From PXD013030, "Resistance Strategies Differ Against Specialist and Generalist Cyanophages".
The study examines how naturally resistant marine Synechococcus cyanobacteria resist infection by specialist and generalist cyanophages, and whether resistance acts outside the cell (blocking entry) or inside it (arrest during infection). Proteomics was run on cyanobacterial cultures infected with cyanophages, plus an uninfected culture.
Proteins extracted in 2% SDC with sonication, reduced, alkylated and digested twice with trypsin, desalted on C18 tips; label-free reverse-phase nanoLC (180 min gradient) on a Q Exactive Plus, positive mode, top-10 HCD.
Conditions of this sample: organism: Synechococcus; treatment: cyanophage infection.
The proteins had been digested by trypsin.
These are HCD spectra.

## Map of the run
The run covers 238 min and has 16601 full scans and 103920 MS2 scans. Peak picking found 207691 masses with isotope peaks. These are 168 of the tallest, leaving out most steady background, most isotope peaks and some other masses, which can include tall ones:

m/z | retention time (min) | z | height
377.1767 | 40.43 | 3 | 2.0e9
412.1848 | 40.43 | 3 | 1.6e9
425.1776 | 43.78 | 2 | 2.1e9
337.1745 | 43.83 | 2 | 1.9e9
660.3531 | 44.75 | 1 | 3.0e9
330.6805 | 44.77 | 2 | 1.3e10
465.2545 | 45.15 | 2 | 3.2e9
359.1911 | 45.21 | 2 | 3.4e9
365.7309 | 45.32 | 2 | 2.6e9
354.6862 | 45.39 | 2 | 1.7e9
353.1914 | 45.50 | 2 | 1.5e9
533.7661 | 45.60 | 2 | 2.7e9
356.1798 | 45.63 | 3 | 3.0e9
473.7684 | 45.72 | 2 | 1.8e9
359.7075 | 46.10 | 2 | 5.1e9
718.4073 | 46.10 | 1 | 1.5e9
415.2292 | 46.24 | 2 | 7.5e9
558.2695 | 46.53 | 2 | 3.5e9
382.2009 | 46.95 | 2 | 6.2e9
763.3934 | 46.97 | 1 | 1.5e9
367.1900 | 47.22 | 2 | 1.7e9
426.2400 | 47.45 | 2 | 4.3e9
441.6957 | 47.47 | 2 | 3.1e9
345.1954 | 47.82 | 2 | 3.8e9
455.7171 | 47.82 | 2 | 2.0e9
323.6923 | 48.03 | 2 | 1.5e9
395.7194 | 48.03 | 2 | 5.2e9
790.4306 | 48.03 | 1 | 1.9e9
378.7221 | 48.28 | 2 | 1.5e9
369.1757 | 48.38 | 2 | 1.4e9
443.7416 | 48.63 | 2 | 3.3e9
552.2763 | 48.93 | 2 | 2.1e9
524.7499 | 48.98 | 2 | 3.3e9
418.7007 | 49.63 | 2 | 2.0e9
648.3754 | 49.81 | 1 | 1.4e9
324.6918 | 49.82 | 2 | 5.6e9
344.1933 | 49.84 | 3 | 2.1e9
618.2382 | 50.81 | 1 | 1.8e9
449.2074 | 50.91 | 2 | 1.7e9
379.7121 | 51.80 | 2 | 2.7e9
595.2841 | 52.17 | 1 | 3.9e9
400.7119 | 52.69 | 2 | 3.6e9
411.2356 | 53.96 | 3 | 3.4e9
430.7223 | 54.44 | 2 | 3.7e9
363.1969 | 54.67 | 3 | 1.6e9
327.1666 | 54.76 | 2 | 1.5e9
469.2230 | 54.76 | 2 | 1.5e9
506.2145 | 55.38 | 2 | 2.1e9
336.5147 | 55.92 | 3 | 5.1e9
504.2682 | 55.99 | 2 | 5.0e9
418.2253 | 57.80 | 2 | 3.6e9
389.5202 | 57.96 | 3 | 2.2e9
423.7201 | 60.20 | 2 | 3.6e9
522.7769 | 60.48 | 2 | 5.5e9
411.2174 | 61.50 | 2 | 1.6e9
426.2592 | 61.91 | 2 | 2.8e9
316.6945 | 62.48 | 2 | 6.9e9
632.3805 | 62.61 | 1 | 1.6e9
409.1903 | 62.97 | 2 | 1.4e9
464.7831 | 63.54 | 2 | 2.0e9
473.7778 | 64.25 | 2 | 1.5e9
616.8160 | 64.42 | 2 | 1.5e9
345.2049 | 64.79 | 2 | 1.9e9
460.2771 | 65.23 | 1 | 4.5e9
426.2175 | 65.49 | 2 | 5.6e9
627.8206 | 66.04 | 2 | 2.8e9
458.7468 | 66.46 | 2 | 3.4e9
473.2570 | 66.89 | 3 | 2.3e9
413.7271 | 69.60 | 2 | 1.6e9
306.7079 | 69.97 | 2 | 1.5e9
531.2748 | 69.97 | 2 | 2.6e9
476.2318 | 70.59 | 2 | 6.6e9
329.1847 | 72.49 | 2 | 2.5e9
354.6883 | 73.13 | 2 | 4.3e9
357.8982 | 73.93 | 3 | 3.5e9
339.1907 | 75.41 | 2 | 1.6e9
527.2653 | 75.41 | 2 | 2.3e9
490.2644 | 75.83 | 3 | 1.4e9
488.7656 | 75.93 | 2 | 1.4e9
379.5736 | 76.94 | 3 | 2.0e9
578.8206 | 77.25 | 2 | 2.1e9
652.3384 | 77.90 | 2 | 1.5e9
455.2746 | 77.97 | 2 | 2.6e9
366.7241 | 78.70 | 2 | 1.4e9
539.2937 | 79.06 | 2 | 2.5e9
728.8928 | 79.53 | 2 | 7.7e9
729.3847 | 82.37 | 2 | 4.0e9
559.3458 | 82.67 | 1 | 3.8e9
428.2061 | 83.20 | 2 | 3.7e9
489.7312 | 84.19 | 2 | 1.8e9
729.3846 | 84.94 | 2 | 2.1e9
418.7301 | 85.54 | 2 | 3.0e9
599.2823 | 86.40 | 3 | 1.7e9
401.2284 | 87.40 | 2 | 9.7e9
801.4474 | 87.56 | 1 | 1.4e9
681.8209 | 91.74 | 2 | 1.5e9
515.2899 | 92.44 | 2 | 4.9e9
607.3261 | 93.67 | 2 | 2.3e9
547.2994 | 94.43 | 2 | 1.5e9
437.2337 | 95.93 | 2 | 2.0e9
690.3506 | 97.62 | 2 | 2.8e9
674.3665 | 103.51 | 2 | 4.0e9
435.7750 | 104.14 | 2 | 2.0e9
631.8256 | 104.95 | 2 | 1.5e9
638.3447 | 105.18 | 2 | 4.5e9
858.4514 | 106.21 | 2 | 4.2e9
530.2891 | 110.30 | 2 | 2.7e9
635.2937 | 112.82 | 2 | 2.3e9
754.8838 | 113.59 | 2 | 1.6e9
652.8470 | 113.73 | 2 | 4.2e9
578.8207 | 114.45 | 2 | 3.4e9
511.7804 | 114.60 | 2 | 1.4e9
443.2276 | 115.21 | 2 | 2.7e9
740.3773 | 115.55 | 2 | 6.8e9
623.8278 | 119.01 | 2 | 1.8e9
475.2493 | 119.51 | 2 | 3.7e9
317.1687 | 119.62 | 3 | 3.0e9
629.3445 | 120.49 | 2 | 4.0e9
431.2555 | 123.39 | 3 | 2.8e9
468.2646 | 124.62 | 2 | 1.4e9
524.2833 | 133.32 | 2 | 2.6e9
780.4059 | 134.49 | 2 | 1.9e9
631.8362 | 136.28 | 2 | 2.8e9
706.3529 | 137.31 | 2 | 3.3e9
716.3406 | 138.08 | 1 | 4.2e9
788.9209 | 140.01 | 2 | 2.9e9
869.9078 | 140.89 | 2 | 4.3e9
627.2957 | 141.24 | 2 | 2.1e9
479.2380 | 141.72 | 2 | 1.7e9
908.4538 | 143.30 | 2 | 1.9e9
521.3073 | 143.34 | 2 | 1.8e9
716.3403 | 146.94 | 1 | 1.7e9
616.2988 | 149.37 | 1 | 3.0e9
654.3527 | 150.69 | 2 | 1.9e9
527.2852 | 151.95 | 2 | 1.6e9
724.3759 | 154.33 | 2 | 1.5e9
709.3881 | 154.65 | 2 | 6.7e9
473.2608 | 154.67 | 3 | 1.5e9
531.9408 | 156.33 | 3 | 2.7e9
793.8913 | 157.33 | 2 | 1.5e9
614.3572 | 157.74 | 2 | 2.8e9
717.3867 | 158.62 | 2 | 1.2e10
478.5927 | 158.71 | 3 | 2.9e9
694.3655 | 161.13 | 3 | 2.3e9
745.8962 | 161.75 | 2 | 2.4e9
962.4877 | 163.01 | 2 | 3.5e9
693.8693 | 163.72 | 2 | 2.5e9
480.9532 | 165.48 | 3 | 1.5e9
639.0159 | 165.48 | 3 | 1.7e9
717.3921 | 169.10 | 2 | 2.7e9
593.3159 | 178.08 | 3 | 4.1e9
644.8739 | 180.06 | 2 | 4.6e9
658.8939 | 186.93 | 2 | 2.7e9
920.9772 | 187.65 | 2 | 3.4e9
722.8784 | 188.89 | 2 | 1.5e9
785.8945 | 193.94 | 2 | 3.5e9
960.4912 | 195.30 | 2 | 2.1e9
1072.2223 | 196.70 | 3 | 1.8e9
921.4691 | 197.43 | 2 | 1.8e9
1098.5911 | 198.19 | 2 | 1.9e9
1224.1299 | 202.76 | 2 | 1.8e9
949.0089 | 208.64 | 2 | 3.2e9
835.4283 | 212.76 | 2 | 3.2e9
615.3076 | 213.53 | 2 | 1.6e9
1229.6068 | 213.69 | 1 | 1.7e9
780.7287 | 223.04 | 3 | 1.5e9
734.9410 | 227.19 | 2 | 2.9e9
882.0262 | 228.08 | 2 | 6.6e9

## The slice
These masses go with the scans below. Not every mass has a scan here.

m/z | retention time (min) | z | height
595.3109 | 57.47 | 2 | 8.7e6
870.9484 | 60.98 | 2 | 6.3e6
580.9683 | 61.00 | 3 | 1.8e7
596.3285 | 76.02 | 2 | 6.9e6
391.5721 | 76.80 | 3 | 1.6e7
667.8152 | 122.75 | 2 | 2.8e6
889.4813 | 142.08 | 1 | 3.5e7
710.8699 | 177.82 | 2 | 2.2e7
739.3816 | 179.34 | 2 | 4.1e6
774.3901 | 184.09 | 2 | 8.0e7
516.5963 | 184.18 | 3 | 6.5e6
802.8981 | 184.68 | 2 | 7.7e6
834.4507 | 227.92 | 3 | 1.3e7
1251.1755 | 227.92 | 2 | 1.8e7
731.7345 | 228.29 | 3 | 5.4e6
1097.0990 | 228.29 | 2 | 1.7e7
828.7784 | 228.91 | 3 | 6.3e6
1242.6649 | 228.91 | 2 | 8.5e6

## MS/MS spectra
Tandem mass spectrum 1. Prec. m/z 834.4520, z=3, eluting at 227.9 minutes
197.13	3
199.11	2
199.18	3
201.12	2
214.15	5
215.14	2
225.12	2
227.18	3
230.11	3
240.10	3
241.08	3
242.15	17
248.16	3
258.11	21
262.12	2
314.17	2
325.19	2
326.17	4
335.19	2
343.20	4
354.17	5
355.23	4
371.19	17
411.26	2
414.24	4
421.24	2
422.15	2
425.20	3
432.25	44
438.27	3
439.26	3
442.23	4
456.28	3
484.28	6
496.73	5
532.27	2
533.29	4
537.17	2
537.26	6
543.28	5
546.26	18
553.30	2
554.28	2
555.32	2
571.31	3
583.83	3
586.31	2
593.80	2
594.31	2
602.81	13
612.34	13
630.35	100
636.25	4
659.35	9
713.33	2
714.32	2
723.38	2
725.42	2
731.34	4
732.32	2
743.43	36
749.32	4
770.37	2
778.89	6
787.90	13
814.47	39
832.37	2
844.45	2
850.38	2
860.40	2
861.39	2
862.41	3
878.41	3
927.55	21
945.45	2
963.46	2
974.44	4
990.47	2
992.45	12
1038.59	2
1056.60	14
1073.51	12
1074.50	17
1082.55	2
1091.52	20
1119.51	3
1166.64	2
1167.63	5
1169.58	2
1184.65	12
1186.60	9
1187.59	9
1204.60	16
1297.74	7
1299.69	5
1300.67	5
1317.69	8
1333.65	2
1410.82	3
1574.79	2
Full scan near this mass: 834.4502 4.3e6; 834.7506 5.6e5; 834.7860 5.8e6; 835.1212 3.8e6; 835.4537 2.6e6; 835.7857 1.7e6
Interpretation: QLTIDC(+57.02)FNVLLQELAIPTPSTK, 99%
Interpreted peaks: y6 (630.35), y4 (432.25), y8 (814.47), y7 (743.43), y9 (927.55), int QE (258.11), b9 (1091.52), int LQE (371.19), b2 (242.15), b9-NH3 (1074.50), b10 (1204.60), y10 (1056.60), y6-H2O (612.34), y11 (1184.65), b8 (992.45), b9-H2O (1073.51), b10-H2O (1186.60), b10-NH3 (1187.59), b11 (1317.69), y12 (1297.74), y11-NH3 (1167.63), a2 (214.15), y5 (533.29), b8-H2O (974.44), b3 (343.20), b6 (731.34), int LLQ (355.23), int QELA (442.23), b3-NH3 (326.17), y4-H2O (414.24), y11-H2O++ (583.83), b5 (571.31), b4-H2O (438.27), int QE-CO (230.11), b4-NH3 (439.26), int LL (227.18), b4 (456.28), y2 (248.16), int LL-CO (199.18), int LT-H2O (197.13), int QE-H2O (240.10), y13 (1410.82), b7 (878.41), b2-NH3 (225.12), int ELA (314.17), b7-H2O (860.40), b3-H2O (325.19), int LT (215.14), b5-NH3 (554.28), b6-NH3 (714.32), b6-H2O (713.33), int DC(+57.02)FN (537.17), b13 (1574.79), y7-H2O (725.42), int C(+57.02)FN (422.15), y3 (335.19), y11-H2O (1166.64), y10-H2O (1038.59), int PT (199.11), int FN (262.12), b7-NH3 (861.39), b5-H2O (553.30)

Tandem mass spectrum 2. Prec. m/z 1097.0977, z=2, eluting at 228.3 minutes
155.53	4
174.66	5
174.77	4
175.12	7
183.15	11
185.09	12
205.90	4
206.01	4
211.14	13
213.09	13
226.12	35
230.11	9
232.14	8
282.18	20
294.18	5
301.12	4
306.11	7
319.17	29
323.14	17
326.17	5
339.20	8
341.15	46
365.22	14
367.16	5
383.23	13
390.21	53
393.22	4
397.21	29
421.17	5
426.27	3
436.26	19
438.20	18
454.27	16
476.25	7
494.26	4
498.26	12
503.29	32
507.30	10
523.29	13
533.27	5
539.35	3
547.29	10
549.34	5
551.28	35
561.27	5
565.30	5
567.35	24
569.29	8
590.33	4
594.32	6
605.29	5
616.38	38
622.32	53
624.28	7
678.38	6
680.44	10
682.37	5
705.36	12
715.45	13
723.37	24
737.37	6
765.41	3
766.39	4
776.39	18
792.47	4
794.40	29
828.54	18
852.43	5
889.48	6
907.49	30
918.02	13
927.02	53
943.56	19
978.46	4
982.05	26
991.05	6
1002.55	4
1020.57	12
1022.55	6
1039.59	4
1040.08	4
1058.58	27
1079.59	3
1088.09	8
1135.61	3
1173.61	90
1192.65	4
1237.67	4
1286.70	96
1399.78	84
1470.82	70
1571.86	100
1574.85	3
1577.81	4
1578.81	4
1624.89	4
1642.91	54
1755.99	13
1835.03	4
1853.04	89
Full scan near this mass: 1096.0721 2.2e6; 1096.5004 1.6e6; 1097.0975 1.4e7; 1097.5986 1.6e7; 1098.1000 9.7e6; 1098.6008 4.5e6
Interpretation: DPQPLATALIDDDLVLLASGR, 99%
Interpreted peaks: y15 (1571.86), y12 (1286.70), y11 (1173.61), y18 (1853.04), y13 (1399.78), y14 (1470.82), y16 (1642.91), y18++ (927.02), b6 (622.32), y4 (390.21), b3 (341.15), y6 (616.38), int PQ (226.12), b5 (551.28), y5 (503.29), b9 (907.49), b8 (794.40), y3 (319.17), y10 (1058.58), y19-H2O++ (982.05), b7 (723.37), int PLATAL (567.35), int PLA (282.18), y9 (943.56), int PQPL (436.26), b4 (438.20), b8-H2O (776.39), y8 (828.54), b3-H2O (323.14), int PLATA (454.27), y17 (1755.99), y18-H2O++ (918.02), int PLAT (383.23), b2 (213.09), a5 (523.29), int PL (211.14), y7 (715.45), b10 (1020.57), b7-H2O (705.36), a2 (185.09), int PL-CO (183.15), int PQPLA (507.30), y2 (232.14), precursor-H2O++ (1088.09), int QPL (339.20), y1 (175.12), a6 (594.32), b9-H2O (889.48), y19++ (991.05), b6-NH3 (605.29), b5-H2O (533.27), b4-NH3 (421.17), y18-H2O (1835.03), b10-H2O (1002.55), b15 M+1 (1578.81), y16-H2O (1624.89), b15 (1577.81), b11 (1135.61)

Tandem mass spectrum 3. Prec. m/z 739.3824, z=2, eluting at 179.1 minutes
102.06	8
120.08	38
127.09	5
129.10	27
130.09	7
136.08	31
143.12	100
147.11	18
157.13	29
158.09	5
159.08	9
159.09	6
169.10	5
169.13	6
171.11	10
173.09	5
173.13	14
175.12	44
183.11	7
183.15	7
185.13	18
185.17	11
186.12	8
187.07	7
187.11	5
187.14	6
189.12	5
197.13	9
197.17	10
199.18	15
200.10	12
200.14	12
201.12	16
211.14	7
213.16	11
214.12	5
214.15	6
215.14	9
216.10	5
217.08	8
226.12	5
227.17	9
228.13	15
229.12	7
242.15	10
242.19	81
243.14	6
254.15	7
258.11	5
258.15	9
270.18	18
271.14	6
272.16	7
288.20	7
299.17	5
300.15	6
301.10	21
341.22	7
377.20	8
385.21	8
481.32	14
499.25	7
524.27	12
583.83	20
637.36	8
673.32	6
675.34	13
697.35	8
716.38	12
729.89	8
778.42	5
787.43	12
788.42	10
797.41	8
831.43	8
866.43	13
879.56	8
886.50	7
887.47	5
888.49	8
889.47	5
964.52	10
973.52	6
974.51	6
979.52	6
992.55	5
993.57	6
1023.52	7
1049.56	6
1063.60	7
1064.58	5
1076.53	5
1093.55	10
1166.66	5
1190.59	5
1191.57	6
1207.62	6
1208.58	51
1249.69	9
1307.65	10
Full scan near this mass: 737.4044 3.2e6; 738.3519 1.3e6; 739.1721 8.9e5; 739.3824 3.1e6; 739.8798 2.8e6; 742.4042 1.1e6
Interpretation: (+57.02)-LVDNLNDLFTEK, 80%
Interpreted peaks: a1 (143.12), a2 (242.19), y10 (1208.58), imm(F) (120.08), y1-H2O (129.10), b2 (270.18), y1 (147.11), y7 (866.43), y4 (524.27), y11 (1307.65), y9 (1093.55), b1 (171.11), y2-H2O (258.15), y5 (637.36), y3 (377.20), imm(E) (102.06), b3 (385.21), y1-NH3 (130.09), b4 (499.25), y8 (979.52), y10-NH3 (1191.57), y10-H2O (1190.59), y9-NH3 (1076.53)

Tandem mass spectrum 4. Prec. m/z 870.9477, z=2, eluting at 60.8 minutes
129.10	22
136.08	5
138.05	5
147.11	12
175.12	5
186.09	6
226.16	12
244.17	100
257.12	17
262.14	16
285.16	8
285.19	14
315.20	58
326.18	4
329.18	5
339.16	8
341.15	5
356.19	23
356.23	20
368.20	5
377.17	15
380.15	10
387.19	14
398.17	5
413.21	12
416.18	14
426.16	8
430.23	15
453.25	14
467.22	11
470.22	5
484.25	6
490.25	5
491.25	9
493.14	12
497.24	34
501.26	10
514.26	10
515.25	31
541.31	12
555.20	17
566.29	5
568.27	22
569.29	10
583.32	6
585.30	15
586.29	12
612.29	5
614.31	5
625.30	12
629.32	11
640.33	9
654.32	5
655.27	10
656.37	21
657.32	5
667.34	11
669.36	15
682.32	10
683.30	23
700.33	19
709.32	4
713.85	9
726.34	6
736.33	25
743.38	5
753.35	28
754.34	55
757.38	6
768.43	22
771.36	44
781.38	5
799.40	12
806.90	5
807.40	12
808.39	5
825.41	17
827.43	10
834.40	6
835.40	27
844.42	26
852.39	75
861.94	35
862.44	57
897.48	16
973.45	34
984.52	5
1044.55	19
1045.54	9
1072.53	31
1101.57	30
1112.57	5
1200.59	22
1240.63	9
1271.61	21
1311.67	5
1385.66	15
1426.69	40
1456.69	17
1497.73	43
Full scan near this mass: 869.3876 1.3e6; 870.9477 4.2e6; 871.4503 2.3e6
Interpretation: KGVANAQVESQGAADAPK, 99%
Interpreted peaks: y2 (244.17), y3 (315.20), precursor-NH3++ (862.44), b16 (1497.73), b15 (1426.69), precursor-H2O++ (861.94), y10 (973.45), y11 (1072.53), y9 (844.42), int VANA (356.19), b8 (768.43), y12 (1200.59), y1-H2O (129.10), y13 (1271.61), b4 (356.23), int ANA (257.12), y15 (1456.69), b9 (897.48), y14 (1385.66), b12++ (585.30), b7 (669.36), y4 (430.23), b5-NH3 (453.25), b3 (285.19), y1 (147.11), b6 (541.31), y2-H2O (226.16), y7 (629.32), y5 (501.26), b13 (1240.63), b15++ (713.85), int VAN (285.16), int AN (186.09), y8 (757.38), b10-NH3++ (484.25), b11 (1112.57), b10 (984.52), b14 (1311.67), y17++ (806.90)

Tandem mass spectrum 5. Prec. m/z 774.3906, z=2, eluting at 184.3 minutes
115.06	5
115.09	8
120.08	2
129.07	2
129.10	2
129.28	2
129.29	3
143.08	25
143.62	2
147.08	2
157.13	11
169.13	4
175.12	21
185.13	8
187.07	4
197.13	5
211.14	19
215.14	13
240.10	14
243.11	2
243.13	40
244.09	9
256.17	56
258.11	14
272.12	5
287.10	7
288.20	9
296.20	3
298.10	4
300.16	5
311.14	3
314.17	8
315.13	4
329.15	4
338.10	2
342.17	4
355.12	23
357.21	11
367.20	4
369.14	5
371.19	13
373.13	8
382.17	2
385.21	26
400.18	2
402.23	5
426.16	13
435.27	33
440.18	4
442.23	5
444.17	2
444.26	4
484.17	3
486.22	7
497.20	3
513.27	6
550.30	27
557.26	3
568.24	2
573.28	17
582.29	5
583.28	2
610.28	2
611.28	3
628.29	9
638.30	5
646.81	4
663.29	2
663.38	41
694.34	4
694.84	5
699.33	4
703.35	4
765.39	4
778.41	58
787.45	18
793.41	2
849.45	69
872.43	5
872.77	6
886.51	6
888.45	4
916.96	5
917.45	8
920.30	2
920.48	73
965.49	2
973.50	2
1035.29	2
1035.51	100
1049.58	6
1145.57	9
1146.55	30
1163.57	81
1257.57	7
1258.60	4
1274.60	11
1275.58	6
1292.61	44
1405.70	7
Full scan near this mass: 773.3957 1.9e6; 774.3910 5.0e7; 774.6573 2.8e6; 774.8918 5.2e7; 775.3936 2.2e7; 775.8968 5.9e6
Interpretation: AALEQDAADLDFLR, 99%
Interpreted peaks: y9 (1035.51), y10 (1163.57), y8 (920.48), y7 (849.45), y6 (778.41), b3 (256.17), y11 (1292.61), y5 (663.38), int LE (243.13), y3 (435.27), y10-NH3 (1146.55), y4 (550.30), b4 (385.21), b2 (143.08), int EQD-H2O (355.12), y1 (175.12), y10-H2O++ (573.28), int EQ (258.11), int EQ-H2O (240.10), int LE-CO (215.14), int LEQ (371.19), a4 (357.21), y11-H2O (1274.60), int AL-CO (157.13), b6 (628.29), y2 (288.20), y10-H2O (1145.57), int QD (244.09), a2 (115.09), int AL (185.13), int ALE (314.17), int EQD (373.13), int LEQD (486.22), y12 (1405.70), y11-NH3 (1275.58), b5 (513.27), int ALEQ (442.23), int ADL (300.16), y10++ (582.29), y11-NH3++ (638.30), y12-NH3++ (694.84), y12-H2O++ (694.34), y11++ (646.81), int DA (187.07), b7 (699.33), precursor-H2O++ (765.39), int QDA (315.13), b4-H2O (367.20), y12++ (703.35), int EQDA (444.17), imm(F) (120.08), b6-H2O (610.28)

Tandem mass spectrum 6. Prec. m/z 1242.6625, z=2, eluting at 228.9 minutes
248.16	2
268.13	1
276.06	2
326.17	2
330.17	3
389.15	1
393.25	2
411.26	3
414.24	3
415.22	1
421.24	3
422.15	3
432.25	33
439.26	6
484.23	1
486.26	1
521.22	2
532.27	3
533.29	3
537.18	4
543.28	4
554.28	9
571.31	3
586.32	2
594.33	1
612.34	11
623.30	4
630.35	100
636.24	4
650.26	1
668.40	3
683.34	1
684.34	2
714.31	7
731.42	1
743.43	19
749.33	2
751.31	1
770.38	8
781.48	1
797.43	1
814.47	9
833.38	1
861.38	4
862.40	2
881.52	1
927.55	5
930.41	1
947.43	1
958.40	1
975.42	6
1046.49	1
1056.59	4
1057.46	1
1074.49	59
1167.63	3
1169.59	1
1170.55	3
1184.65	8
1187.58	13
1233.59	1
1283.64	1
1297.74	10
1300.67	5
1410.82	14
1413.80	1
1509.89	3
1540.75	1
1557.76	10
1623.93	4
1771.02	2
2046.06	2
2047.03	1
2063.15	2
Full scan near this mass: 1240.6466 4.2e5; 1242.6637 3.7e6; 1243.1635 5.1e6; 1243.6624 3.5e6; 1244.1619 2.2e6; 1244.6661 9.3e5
Against scan 1, the neutral mass is about 17.02 Da lighter. The peaks in common include scan 1's y6, y7, y8, y9, y10, y11, y12 and y13. Shifted by that mass: scan 1's b3 to 326.17, b4 to 439.26, b5 to 554.28, b6 to 714.31, b7 to 861.38.
Interpretation: (-17.03)-QLTIDC(+57.02)FNVLLQELAIPTPSTK, 99%
Interpreted peaks: y6 (630.35), b9 (1074.49), y4 (432.25), y7 (743.43), y13 (1410.82), b10 (1187.58), y6-H2O (612.34), y12 (1297.74), b13 (1557.76), y8 (814.47), b5 (554.28), y11 (1184.65), b6 (714.31), b4 (439.26), b8 (975.42), b11 (1300.67), y9 (927.55), y15 (1623.93), y10 (1056.59), int DC(+57.02)FN (537.18), b7 (861.38), y14 (1509.89), int C(+57.02)FN (422.15), y5 (533.29), b10-NH3 (1170.55), a4 (411.26), y4-H2O (414.24), b4-H2O (421.24), y11-NH3 (1167.63), int TID (330.17), b3 (326.17), y2 (248.16), int C(+57.02)FNV (521.22), int DC(+57.02) (276.06), y18 (2046.06), b8-NH3 (958.40), b11-NH3 (1283.64), a9 (1046.49), int IDC(+57.02) (389.15), y4-NH3 (415.22), b13-NH3 (1540.75), a8 (947.43), b9-NH3 (1057.46)

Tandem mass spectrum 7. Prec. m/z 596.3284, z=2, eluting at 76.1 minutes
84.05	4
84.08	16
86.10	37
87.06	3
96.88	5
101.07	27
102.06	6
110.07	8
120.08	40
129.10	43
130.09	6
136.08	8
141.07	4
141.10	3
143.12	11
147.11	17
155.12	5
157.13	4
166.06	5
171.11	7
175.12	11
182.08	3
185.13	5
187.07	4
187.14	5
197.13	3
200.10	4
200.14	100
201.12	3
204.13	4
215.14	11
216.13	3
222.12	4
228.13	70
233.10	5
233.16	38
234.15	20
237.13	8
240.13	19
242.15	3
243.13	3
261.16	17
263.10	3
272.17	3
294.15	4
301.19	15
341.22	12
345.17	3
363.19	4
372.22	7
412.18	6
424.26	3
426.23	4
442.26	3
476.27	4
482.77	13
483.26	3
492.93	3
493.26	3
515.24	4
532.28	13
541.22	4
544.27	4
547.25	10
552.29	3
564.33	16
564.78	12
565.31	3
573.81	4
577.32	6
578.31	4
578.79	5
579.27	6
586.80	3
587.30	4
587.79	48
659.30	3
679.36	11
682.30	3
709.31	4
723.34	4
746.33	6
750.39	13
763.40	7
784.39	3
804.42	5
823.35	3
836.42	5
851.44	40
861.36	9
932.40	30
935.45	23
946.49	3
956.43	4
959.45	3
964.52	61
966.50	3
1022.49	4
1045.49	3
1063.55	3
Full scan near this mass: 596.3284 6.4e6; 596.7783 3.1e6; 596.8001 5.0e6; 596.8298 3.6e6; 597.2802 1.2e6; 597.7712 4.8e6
Interpretation: (+57.02)-AVITADGGFRK, 45%
Interpreted peaks: a2 (200.14), b2 (228.13), y9 (964.52), y1-H2O (129.10), y8 (851.44), imm(F) (120.08), imm(L/I) (86.10), a1 (101.07), y1 (147.11), y5 (564.33), imm(K-NH3) (84.08), y9++ (482.77), y7 (750.39), b3 (341.22), int IT (215.14), y6 (679.36), y1-NH3 (130.09), int IT-CO (187.14), int AD (187.07), y8++ (426.23), int IT-H2O (197.13), b4-H2O (424.26), b4 (442.26)

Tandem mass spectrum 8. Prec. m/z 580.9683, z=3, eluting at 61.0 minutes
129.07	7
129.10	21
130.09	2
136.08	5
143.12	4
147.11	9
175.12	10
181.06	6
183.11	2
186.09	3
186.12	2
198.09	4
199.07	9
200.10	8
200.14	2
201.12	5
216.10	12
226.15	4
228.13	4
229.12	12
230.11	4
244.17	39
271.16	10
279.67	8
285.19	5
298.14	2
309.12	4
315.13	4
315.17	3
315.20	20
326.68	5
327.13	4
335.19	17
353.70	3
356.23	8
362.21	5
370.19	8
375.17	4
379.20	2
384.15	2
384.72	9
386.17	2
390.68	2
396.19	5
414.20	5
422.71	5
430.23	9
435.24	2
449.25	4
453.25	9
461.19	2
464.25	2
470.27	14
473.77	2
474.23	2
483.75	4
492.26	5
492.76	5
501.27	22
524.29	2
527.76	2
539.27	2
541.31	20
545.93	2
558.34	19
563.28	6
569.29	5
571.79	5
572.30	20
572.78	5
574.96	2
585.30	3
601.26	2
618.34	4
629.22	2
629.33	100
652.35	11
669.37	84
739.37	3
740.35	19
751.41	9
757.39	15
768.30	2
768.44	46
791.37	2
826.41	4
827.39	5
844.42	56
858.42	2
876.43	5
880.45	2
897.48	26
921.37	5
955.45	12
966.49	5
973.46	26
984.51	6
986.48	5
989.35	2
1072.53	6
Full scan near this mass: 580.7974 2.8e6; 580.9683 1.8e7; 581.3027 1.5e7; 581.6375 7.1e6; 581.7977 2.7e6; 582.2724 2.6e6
Same neutral mass as scan 4, at another charge and at about the same time. Shared peaks include that scan's y3, y4, y5, y7, y8, y9, y10 and y11.
Interpretation: KGVANAQVESQGAADAPK, 99%
Interpreted peaks: y7 (629.33), b7 (669.37), y9 (844.42), b8 (768.44), y2 (244.17), b9 (897.48), y10 (973.46), y5 (501.27), y1-H2O (129.10), y3 (315.20), y6 (572.30), b6 (541.31), y8-NH3 (740.35), b7++ (335.19), y8 (757.39), b5 (470.27), y10-H2O (955.45), int SQ (216.10), int VE (229.12), b7-NH3 (652.35), b6++ (271.16), y4 (430.23), b5-NH3 (453.25), b8-NH3 (751.41), y1 (147.11), b8++ (384.72), int AQ (200.10), y8-H2O++ (370.19), b4 (356.23), int GA (129.07), y11 (1072.53), b10 (984.51), y9-NH3++ (414.20), b10++ (492.76), b10-H2O (966.49), int VE-CO (201.12), y9-NH3 (827.39), b7-NH3++ (326.68), b3 (285.19), y9++ (422.71), y2-H2O (226.15), y9-H2O (826.41), int SQ-H2O (198.09), int GAAD (315.13), int QV (228.13), b10-H2O++ (483.75), b9++ (449.25), y7++ (315.17), y8-H2O (739.37), int AN (186.09), b12++ (585.30), y11-H2O++ (527.76), y1-NH3 (130.09), b6-NH3 (524.29), int QV-CO (200.14), b9-NH3 (880.45), b2 (186.12), precursor-H2O+++ (574.96), y8++ (379.20)

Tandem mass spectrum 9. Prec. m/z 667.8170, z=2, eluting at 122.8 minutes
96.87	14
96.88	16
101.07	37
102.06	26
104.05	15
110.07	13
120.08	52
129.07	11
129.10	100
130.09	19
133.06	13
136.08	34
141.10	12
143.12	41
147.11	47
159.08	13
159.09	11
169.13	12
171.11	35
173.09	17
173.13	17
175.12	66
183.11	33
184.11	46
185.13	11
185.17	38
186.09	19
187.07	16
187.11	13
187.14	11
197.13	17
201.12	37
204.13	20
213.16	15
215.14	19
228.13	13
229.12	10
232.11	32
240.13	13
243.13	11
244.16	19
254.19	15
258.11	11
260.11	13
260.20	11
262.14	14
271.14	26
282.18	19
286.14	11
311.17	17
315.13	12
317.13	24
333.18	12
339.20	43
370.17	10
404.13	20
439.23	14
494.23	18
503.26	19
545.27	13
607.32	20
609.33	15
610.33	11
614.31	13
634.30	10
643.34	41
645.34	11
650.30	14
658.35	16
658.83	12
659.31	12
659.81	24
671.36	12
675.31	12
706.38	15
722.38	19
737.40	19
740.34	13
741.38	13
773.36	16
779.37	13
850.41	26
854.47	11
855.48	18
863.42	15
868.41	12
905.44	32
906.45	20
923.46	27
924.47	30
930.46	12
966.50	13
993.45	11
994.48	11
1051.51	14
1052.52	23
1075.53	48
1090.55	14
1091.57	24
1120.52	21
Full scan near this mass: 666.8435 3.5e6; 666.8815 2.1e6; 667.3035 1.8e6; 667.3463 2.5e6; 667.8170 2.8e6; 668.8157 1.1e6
Interpretation: (+57.02)-AMGLSDNDVLDK, 35%
Interpreted peaks: y1-H2O (129.10), y10 (1075.53), y1 (147.11), a1 (101.07), a2 (232.11), b3 (317.13), y1-NH3 (130.09), imm(M) (104.05), y2 (262.14), b2 (260.11), b1 (129.07)

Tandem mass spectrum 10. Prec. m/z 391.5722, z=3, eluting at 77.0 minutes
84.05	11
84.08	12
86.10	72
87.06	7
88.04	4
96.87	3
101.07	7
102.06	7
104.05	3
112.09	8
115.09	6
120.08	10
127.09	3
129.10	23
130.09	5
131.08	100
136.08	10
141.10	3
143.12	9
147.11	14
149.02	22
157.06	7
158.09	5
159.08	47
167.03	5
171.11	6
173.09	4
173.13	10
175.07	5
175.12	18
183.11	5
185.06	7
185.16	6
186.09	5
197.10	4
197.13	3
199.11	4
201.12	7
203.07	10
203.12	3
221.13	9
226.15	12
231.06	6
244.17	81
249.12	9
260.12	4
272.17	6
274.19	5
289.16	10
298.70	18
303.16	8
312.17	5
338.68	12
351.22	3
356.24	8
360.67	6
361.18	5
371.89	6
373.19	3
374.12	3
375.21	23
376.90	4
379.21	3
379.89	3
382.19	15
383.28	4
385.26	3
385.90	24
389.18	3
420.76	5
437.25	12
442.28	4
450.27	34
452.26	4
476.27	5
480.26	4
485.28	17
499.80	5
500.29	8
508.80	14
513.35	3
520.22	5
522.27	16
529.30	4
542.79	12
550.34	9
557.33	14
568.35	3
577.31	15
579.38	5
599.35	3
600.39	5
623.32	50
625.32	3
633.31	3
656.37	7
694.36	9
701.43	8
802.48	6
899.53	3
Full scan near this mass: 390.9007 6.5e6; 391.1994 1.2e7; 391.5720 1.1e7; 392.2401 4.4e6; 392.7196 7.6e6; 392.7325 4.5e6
Interpretation: RLLGRPTFGR, 99%
Interpreted peaks: imm(L/I) (86.10), precursor-NH3+++ (385.90), y1 (175.12), b5++ (298.70), y5 (577.31), y9++ (508.80), imm(F) (120.08), y5++ (289.16), y9-NH3++ (500.29), imm(R-NH3) (112.09), y1-NH3 (158.09), b9++ (499.80), y8++ (452.26), b3 (383.28), y4 (480.26), b2-NH3++ (127.09), y3 (379.21)

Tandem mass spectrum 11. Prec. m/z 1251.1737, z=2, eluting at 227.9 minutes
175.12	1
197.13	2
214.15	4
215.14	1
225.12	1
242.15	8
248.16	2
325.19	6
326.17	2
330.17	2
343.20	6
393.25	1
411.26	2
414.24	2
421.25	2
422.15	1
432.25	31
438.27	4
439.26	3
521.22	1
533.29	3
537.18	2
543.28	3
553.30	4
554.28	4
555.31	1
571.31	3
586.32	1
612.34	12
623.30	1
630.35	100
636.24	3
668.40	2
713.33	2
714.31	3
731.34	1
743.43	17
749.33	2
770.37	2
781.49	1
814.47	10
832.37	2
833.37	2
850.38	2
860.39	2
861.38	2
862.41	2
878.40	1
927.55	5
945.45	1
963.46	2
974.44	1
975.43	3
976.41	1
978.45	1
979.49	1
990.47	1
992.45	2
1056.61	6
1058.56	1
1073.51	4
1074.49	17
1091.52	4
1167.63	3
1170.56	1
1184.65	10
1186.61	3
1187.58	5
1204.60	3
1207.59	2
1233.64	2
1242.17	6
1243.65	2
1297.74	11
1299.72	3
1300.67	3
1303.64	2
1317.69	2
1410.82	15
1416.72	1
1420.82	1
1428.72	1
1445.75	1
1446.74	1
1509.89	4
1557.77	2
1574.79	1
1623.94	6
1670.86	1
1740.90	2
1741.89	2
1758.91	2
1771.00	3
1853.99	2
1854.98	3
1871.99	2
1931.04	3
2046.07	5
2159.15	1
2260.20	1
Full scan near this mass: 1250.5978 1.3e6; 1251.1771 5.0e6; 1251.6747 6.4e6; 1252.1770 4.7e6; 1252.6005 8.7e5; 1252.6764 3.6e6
Same neutral mass as scan 1, at another charge and at about the same time. The peaks in common include that scan's y5, y6, y7, y8, y9, y11, y12 and y13.
Interpretation: QLTIDC(+57.02)FNVLLQELAIPTPSTK, 99%
Interpreted peaks: y6 (630.35), y4 (432.25), y7 (743.43), b9-NH3 (1074.49), y13 (1410.82), y6-H2O (612.34), y12 (1297.74), y11 (1184.65), y8 (814.47), b2 (242.15), b3-H2O (325.19), precursor-H2O++ (1242.17), b3 (343.20), y15 (1623.94), y9 (927.55), b10-NH3 (1187.58), y18 (2046.07), a2 (214.15), b9 (1091.52), y14 (1509.89), b5-NH3 (554.28), b5-H2O (553.30), b9-H2O (1073.51), b4-H2O (438.27), b10 (1204.60), y5 (533.29), y16 (1771.00), b5 (571.31), y11-NH3 (1167.63), y17 (1931.04), b6-NH3 (714.31), b16-NH3 (1854.98), b4-NH3 (439.26), b8-NH3 (975.43), b11-NH3 (1300.67), b3-NH3 (326.17), b13-NH3 (1557.77), y4-H2O (414.24), b11 (1317.69), int LT-H2O (197.13), b15-NH3 (1741.89), int TID (330.17), b16-H2O (1853.99), b15 (1758.91), int DC(+57.02)FN (537.18), b7-NH3 (861.38), b8 (992.45), b6-H2O (713.33), y2 (248.16), b15-H2O (1740.90), b16 (1871.99), int C(+57.02)FN (422.15), b8-H2O (974.44), int LT (215.14), b7 (878.40), y19 (2159.15), b2-NH3 (225.12), b12-NH3 (1428.72), int C(+57.02)FNV (521.22), b13 (1574.79), b12 M+1 (1446.74), b6 (731.34), b14-NH3 (1670.86), b12 (1445.75), y20 (2260.20)

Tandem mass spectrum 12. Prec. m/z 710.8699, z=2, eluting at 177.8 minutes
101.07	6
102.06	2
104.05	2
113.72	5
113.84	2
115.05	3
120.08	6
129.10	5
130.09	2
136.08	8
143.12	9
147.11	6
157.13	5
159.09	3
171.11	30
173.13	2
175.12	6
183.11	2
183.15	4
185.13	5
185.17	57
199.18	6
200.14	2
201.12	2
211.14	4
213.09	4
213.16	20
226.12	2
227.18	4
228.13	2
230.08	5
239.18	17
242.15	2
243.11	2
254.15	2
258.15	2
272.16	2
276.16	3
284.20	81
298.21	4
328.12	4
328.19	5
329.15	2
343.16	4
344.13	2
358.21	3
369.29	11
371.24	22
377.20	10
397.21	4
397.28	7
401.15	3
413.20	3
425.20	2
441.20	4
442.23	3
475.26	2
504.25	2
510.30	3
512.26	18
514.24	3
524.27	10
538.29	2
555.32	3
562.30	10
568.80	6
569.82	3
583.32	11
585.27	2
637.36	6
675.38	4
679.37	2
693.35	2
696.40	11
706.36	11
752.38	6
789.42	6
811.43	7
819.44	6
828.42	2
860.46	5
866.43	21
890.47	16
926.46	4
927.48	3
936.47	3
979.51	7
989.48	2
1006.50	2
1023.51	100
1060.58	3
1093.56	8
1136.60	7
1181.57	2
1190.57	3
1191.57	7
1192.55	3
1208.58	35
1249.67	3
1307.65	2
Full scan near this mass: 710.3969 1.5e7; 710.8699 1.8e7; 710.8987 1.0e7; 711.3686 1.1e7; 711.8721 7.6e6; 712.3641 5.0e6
Interpretation: LVDNLNDLFTEK, 99%
Interpreted peaks: a2 (185.17), y10 (1208.58), y7 (866.43), b2 (213.16), y4 (524.27), y3 (377.20), y9 (1093.56), y8 (979.51), y5 (637.36), y6 (752.38), imm(F) (120.08), y1 (147.11), b3 (328.19), y1-H2O (129.10), int DNL (343.16), b4 (442.23), b5 (555.32), y2 (276.16), y10-H2O (1190.57), b4-NH3 (425.20), y1-NH3 (130.09), y11 (1307.65), y2-H2O (258.15), imm(E) (102.06), b5-NH3 (538.29), int VDN (329.15)
Likely co-fragmented peptide: VALLPDDLPDPVR/2 at m/z 710.40, with b2 (171.11), y1 (175.12), b3 (284.20), y3 (371.24), b4 (397.28), y5 (583.32), y6 (696.40), y7 (811.43), y8 (926.46), y9 (1023.51), y10 (1136.60), y11 (1249.67)

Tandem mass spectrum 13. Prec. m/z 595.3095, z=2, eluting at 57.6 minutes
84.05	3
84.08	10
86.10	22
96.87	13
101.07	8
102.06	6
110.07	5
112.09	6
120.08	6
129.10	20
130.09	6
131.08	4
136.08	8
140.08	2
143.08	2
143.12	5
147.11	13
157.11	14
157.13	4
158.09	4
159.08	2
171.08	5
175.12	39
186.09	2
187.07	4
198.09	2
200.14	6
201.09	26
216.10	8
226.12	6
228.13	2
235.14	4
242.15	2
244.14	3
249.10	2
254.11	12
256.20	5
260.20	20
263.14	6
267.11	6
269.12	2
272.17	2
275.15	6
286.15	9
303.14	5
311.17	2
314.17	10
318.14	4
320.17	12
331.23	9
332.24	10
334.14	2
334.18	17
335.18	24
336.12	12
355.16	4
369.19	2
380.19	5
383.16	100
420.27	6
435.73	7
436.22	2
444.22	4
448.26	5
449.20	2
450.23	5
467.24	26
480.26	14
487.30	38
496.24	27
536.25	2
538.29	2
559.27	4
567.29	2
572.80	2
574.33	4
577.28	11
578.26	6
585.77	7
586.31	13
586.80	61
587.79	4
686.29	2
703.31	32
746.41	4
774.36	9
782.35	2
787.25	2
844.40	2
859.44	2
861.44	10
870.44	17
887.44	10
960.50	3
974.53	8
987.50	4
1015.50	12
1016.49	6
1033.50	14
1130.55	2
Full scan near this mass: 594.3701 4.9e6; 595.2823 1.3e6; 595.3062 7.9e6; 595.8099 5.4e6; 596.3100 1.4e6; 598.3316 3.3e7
Interpretation: RYPGNDAIQR, 99%
Interpreted peaks: precursor-NH3++ (586.80), y1 (175.12), y4 (487.30), b6 (703.31), imm(L/I) (86.10), y8 (870.44), y1-H2O (157.11), y9 (1033.50), precursor-H2O++ (586.31), b9 (1015.50), b2 (320.17), b8 (887.44), b7 (774.36), y2-NH3 (286.15), imm(Q) (101.07), imm(Y) (136.08), y8++ (435.73), imm(R-NH3) (112.09), y9-NH3 (1016.49), b2-NH3 (303.14), b8++ (444.22), int YPG (318.14), a9 (987.50), y1-NH3 (158.09), imm(Q-NH3) (84.05), a8 (859.44), int PGN (269.12), b6-NH3 (686.29)

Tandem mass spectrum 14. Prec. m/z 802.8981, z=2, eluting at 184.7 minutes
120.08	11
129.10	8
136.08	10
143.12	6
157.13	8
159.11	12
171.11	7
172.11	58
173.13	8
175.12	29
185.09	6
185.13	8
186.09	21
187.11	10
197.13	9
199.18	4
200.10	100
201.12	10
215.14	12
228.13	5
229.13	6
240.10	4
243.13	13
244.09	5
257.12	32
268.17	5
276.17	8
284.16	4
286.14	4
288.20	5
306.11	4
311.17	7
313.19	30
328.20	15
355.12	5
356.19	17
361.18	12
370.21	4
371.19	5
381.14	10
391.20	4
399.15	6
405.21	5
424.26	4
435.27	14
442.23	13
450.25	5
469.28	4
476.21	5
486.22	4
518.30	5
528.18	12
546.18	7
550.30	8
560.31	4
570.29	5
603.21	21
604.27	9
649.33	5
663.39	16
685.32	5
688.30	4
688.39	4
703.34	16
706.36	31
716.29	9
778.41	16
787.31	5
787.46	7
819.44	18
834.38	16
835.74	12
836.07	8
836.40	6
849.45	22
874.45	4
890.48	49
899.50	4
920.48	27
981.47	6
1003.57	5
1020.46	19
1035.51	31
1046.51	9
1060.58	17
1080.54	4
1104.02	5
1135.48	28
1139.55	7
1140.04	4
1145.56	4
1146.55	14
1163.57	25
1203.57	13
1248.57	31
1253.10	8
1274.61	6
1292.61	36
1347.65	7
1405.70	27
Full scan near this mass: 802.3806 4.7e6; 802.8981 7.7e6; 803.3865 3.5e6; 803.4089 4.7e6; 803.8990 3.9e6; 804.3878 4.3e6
Compared with scan 5, this peptide measures about 57.02 Da heavier. Shared peaks include that scan's y5, y6, y7, y8, y9, y10, y11 and y12. Shifted by that mass: that scan's b2 to 200.10, b3 to 313.19, b4 to 442.23, b5 to 570.29, b6 to 685.32.
Interpretation: (+57.02)-AALEQDAADLDFLR, 75%
Interpreted peaks: b2 (200.10), a2 (172.11), y11 (1292.61), y9 (1035.51), b3 (313.19), y1 (175.12), y8 (920.48), y12 (1405.70), y10 (1163.57), y7 (849.45), y6 (778.41), y5 (663.39), y10-NH3 (1146.55), y3 (435.27), int LE (243.13), b4 (442.23), int LE-CO (215.14), imm(F) (120.08), y4 (550.30), int AL-CO (157.13), int AL (185.13), y11-H2O (1274.61), int LEQ (371.19), y2 (288.20), b6 (685.32), int QD (244.09), b5 (570.29), int LEQD (486.22), y10-H2O (1145.56)

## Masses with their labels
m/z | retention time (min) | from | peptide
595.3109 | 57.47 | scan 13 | RYPGNDAIQR
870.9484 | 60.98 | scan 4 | KGVANAQVESQGAADAPK
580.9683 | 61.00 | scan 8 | KGVANAQVESQGAADAPK
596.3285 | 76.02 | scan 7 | (+57.02)-AVITADGGFRK (only a guess)
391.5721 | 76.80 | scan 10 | RLLGRPTFGR
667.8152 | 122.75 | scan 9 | (+57.02)-AMGLSDNDVLDK (only a guess)
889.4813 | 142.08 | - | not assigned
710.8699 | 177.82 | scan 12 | LVDNLNDLFTEK
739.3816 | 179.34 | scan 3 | (+57.02)-LVDNLNDLFTEK (uncertain)
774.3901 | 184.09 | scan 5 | AALEQDAADLDFLR
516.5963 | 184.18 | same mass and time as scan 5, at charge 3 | AALEQDAADLDFLR
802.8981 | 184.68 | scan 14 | (+57.02)-AALEQDAADLDFLR (uncertain)
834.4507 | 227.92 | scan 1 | QLTIDC(+57.02)FNVLLQELAIPTPSTK
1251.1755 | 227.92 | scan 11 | QLTIDC(+57.02)FNVLLQELAIPTPSTK
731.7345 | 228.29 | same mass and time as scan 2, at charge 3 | DPQPLATALIDDDLVLLASGR
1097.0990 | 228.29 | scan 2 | DPQPLATALIDDDLVLLASGR
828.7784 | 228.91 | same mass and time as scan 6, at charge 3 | (-17.03)-QLTIDC(+57.02)FNVLLQELAIPTPSTK
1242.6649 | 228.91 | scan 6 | (-17.03)-QLTIDC(+57.02)FNVLLQELAIPTPSTK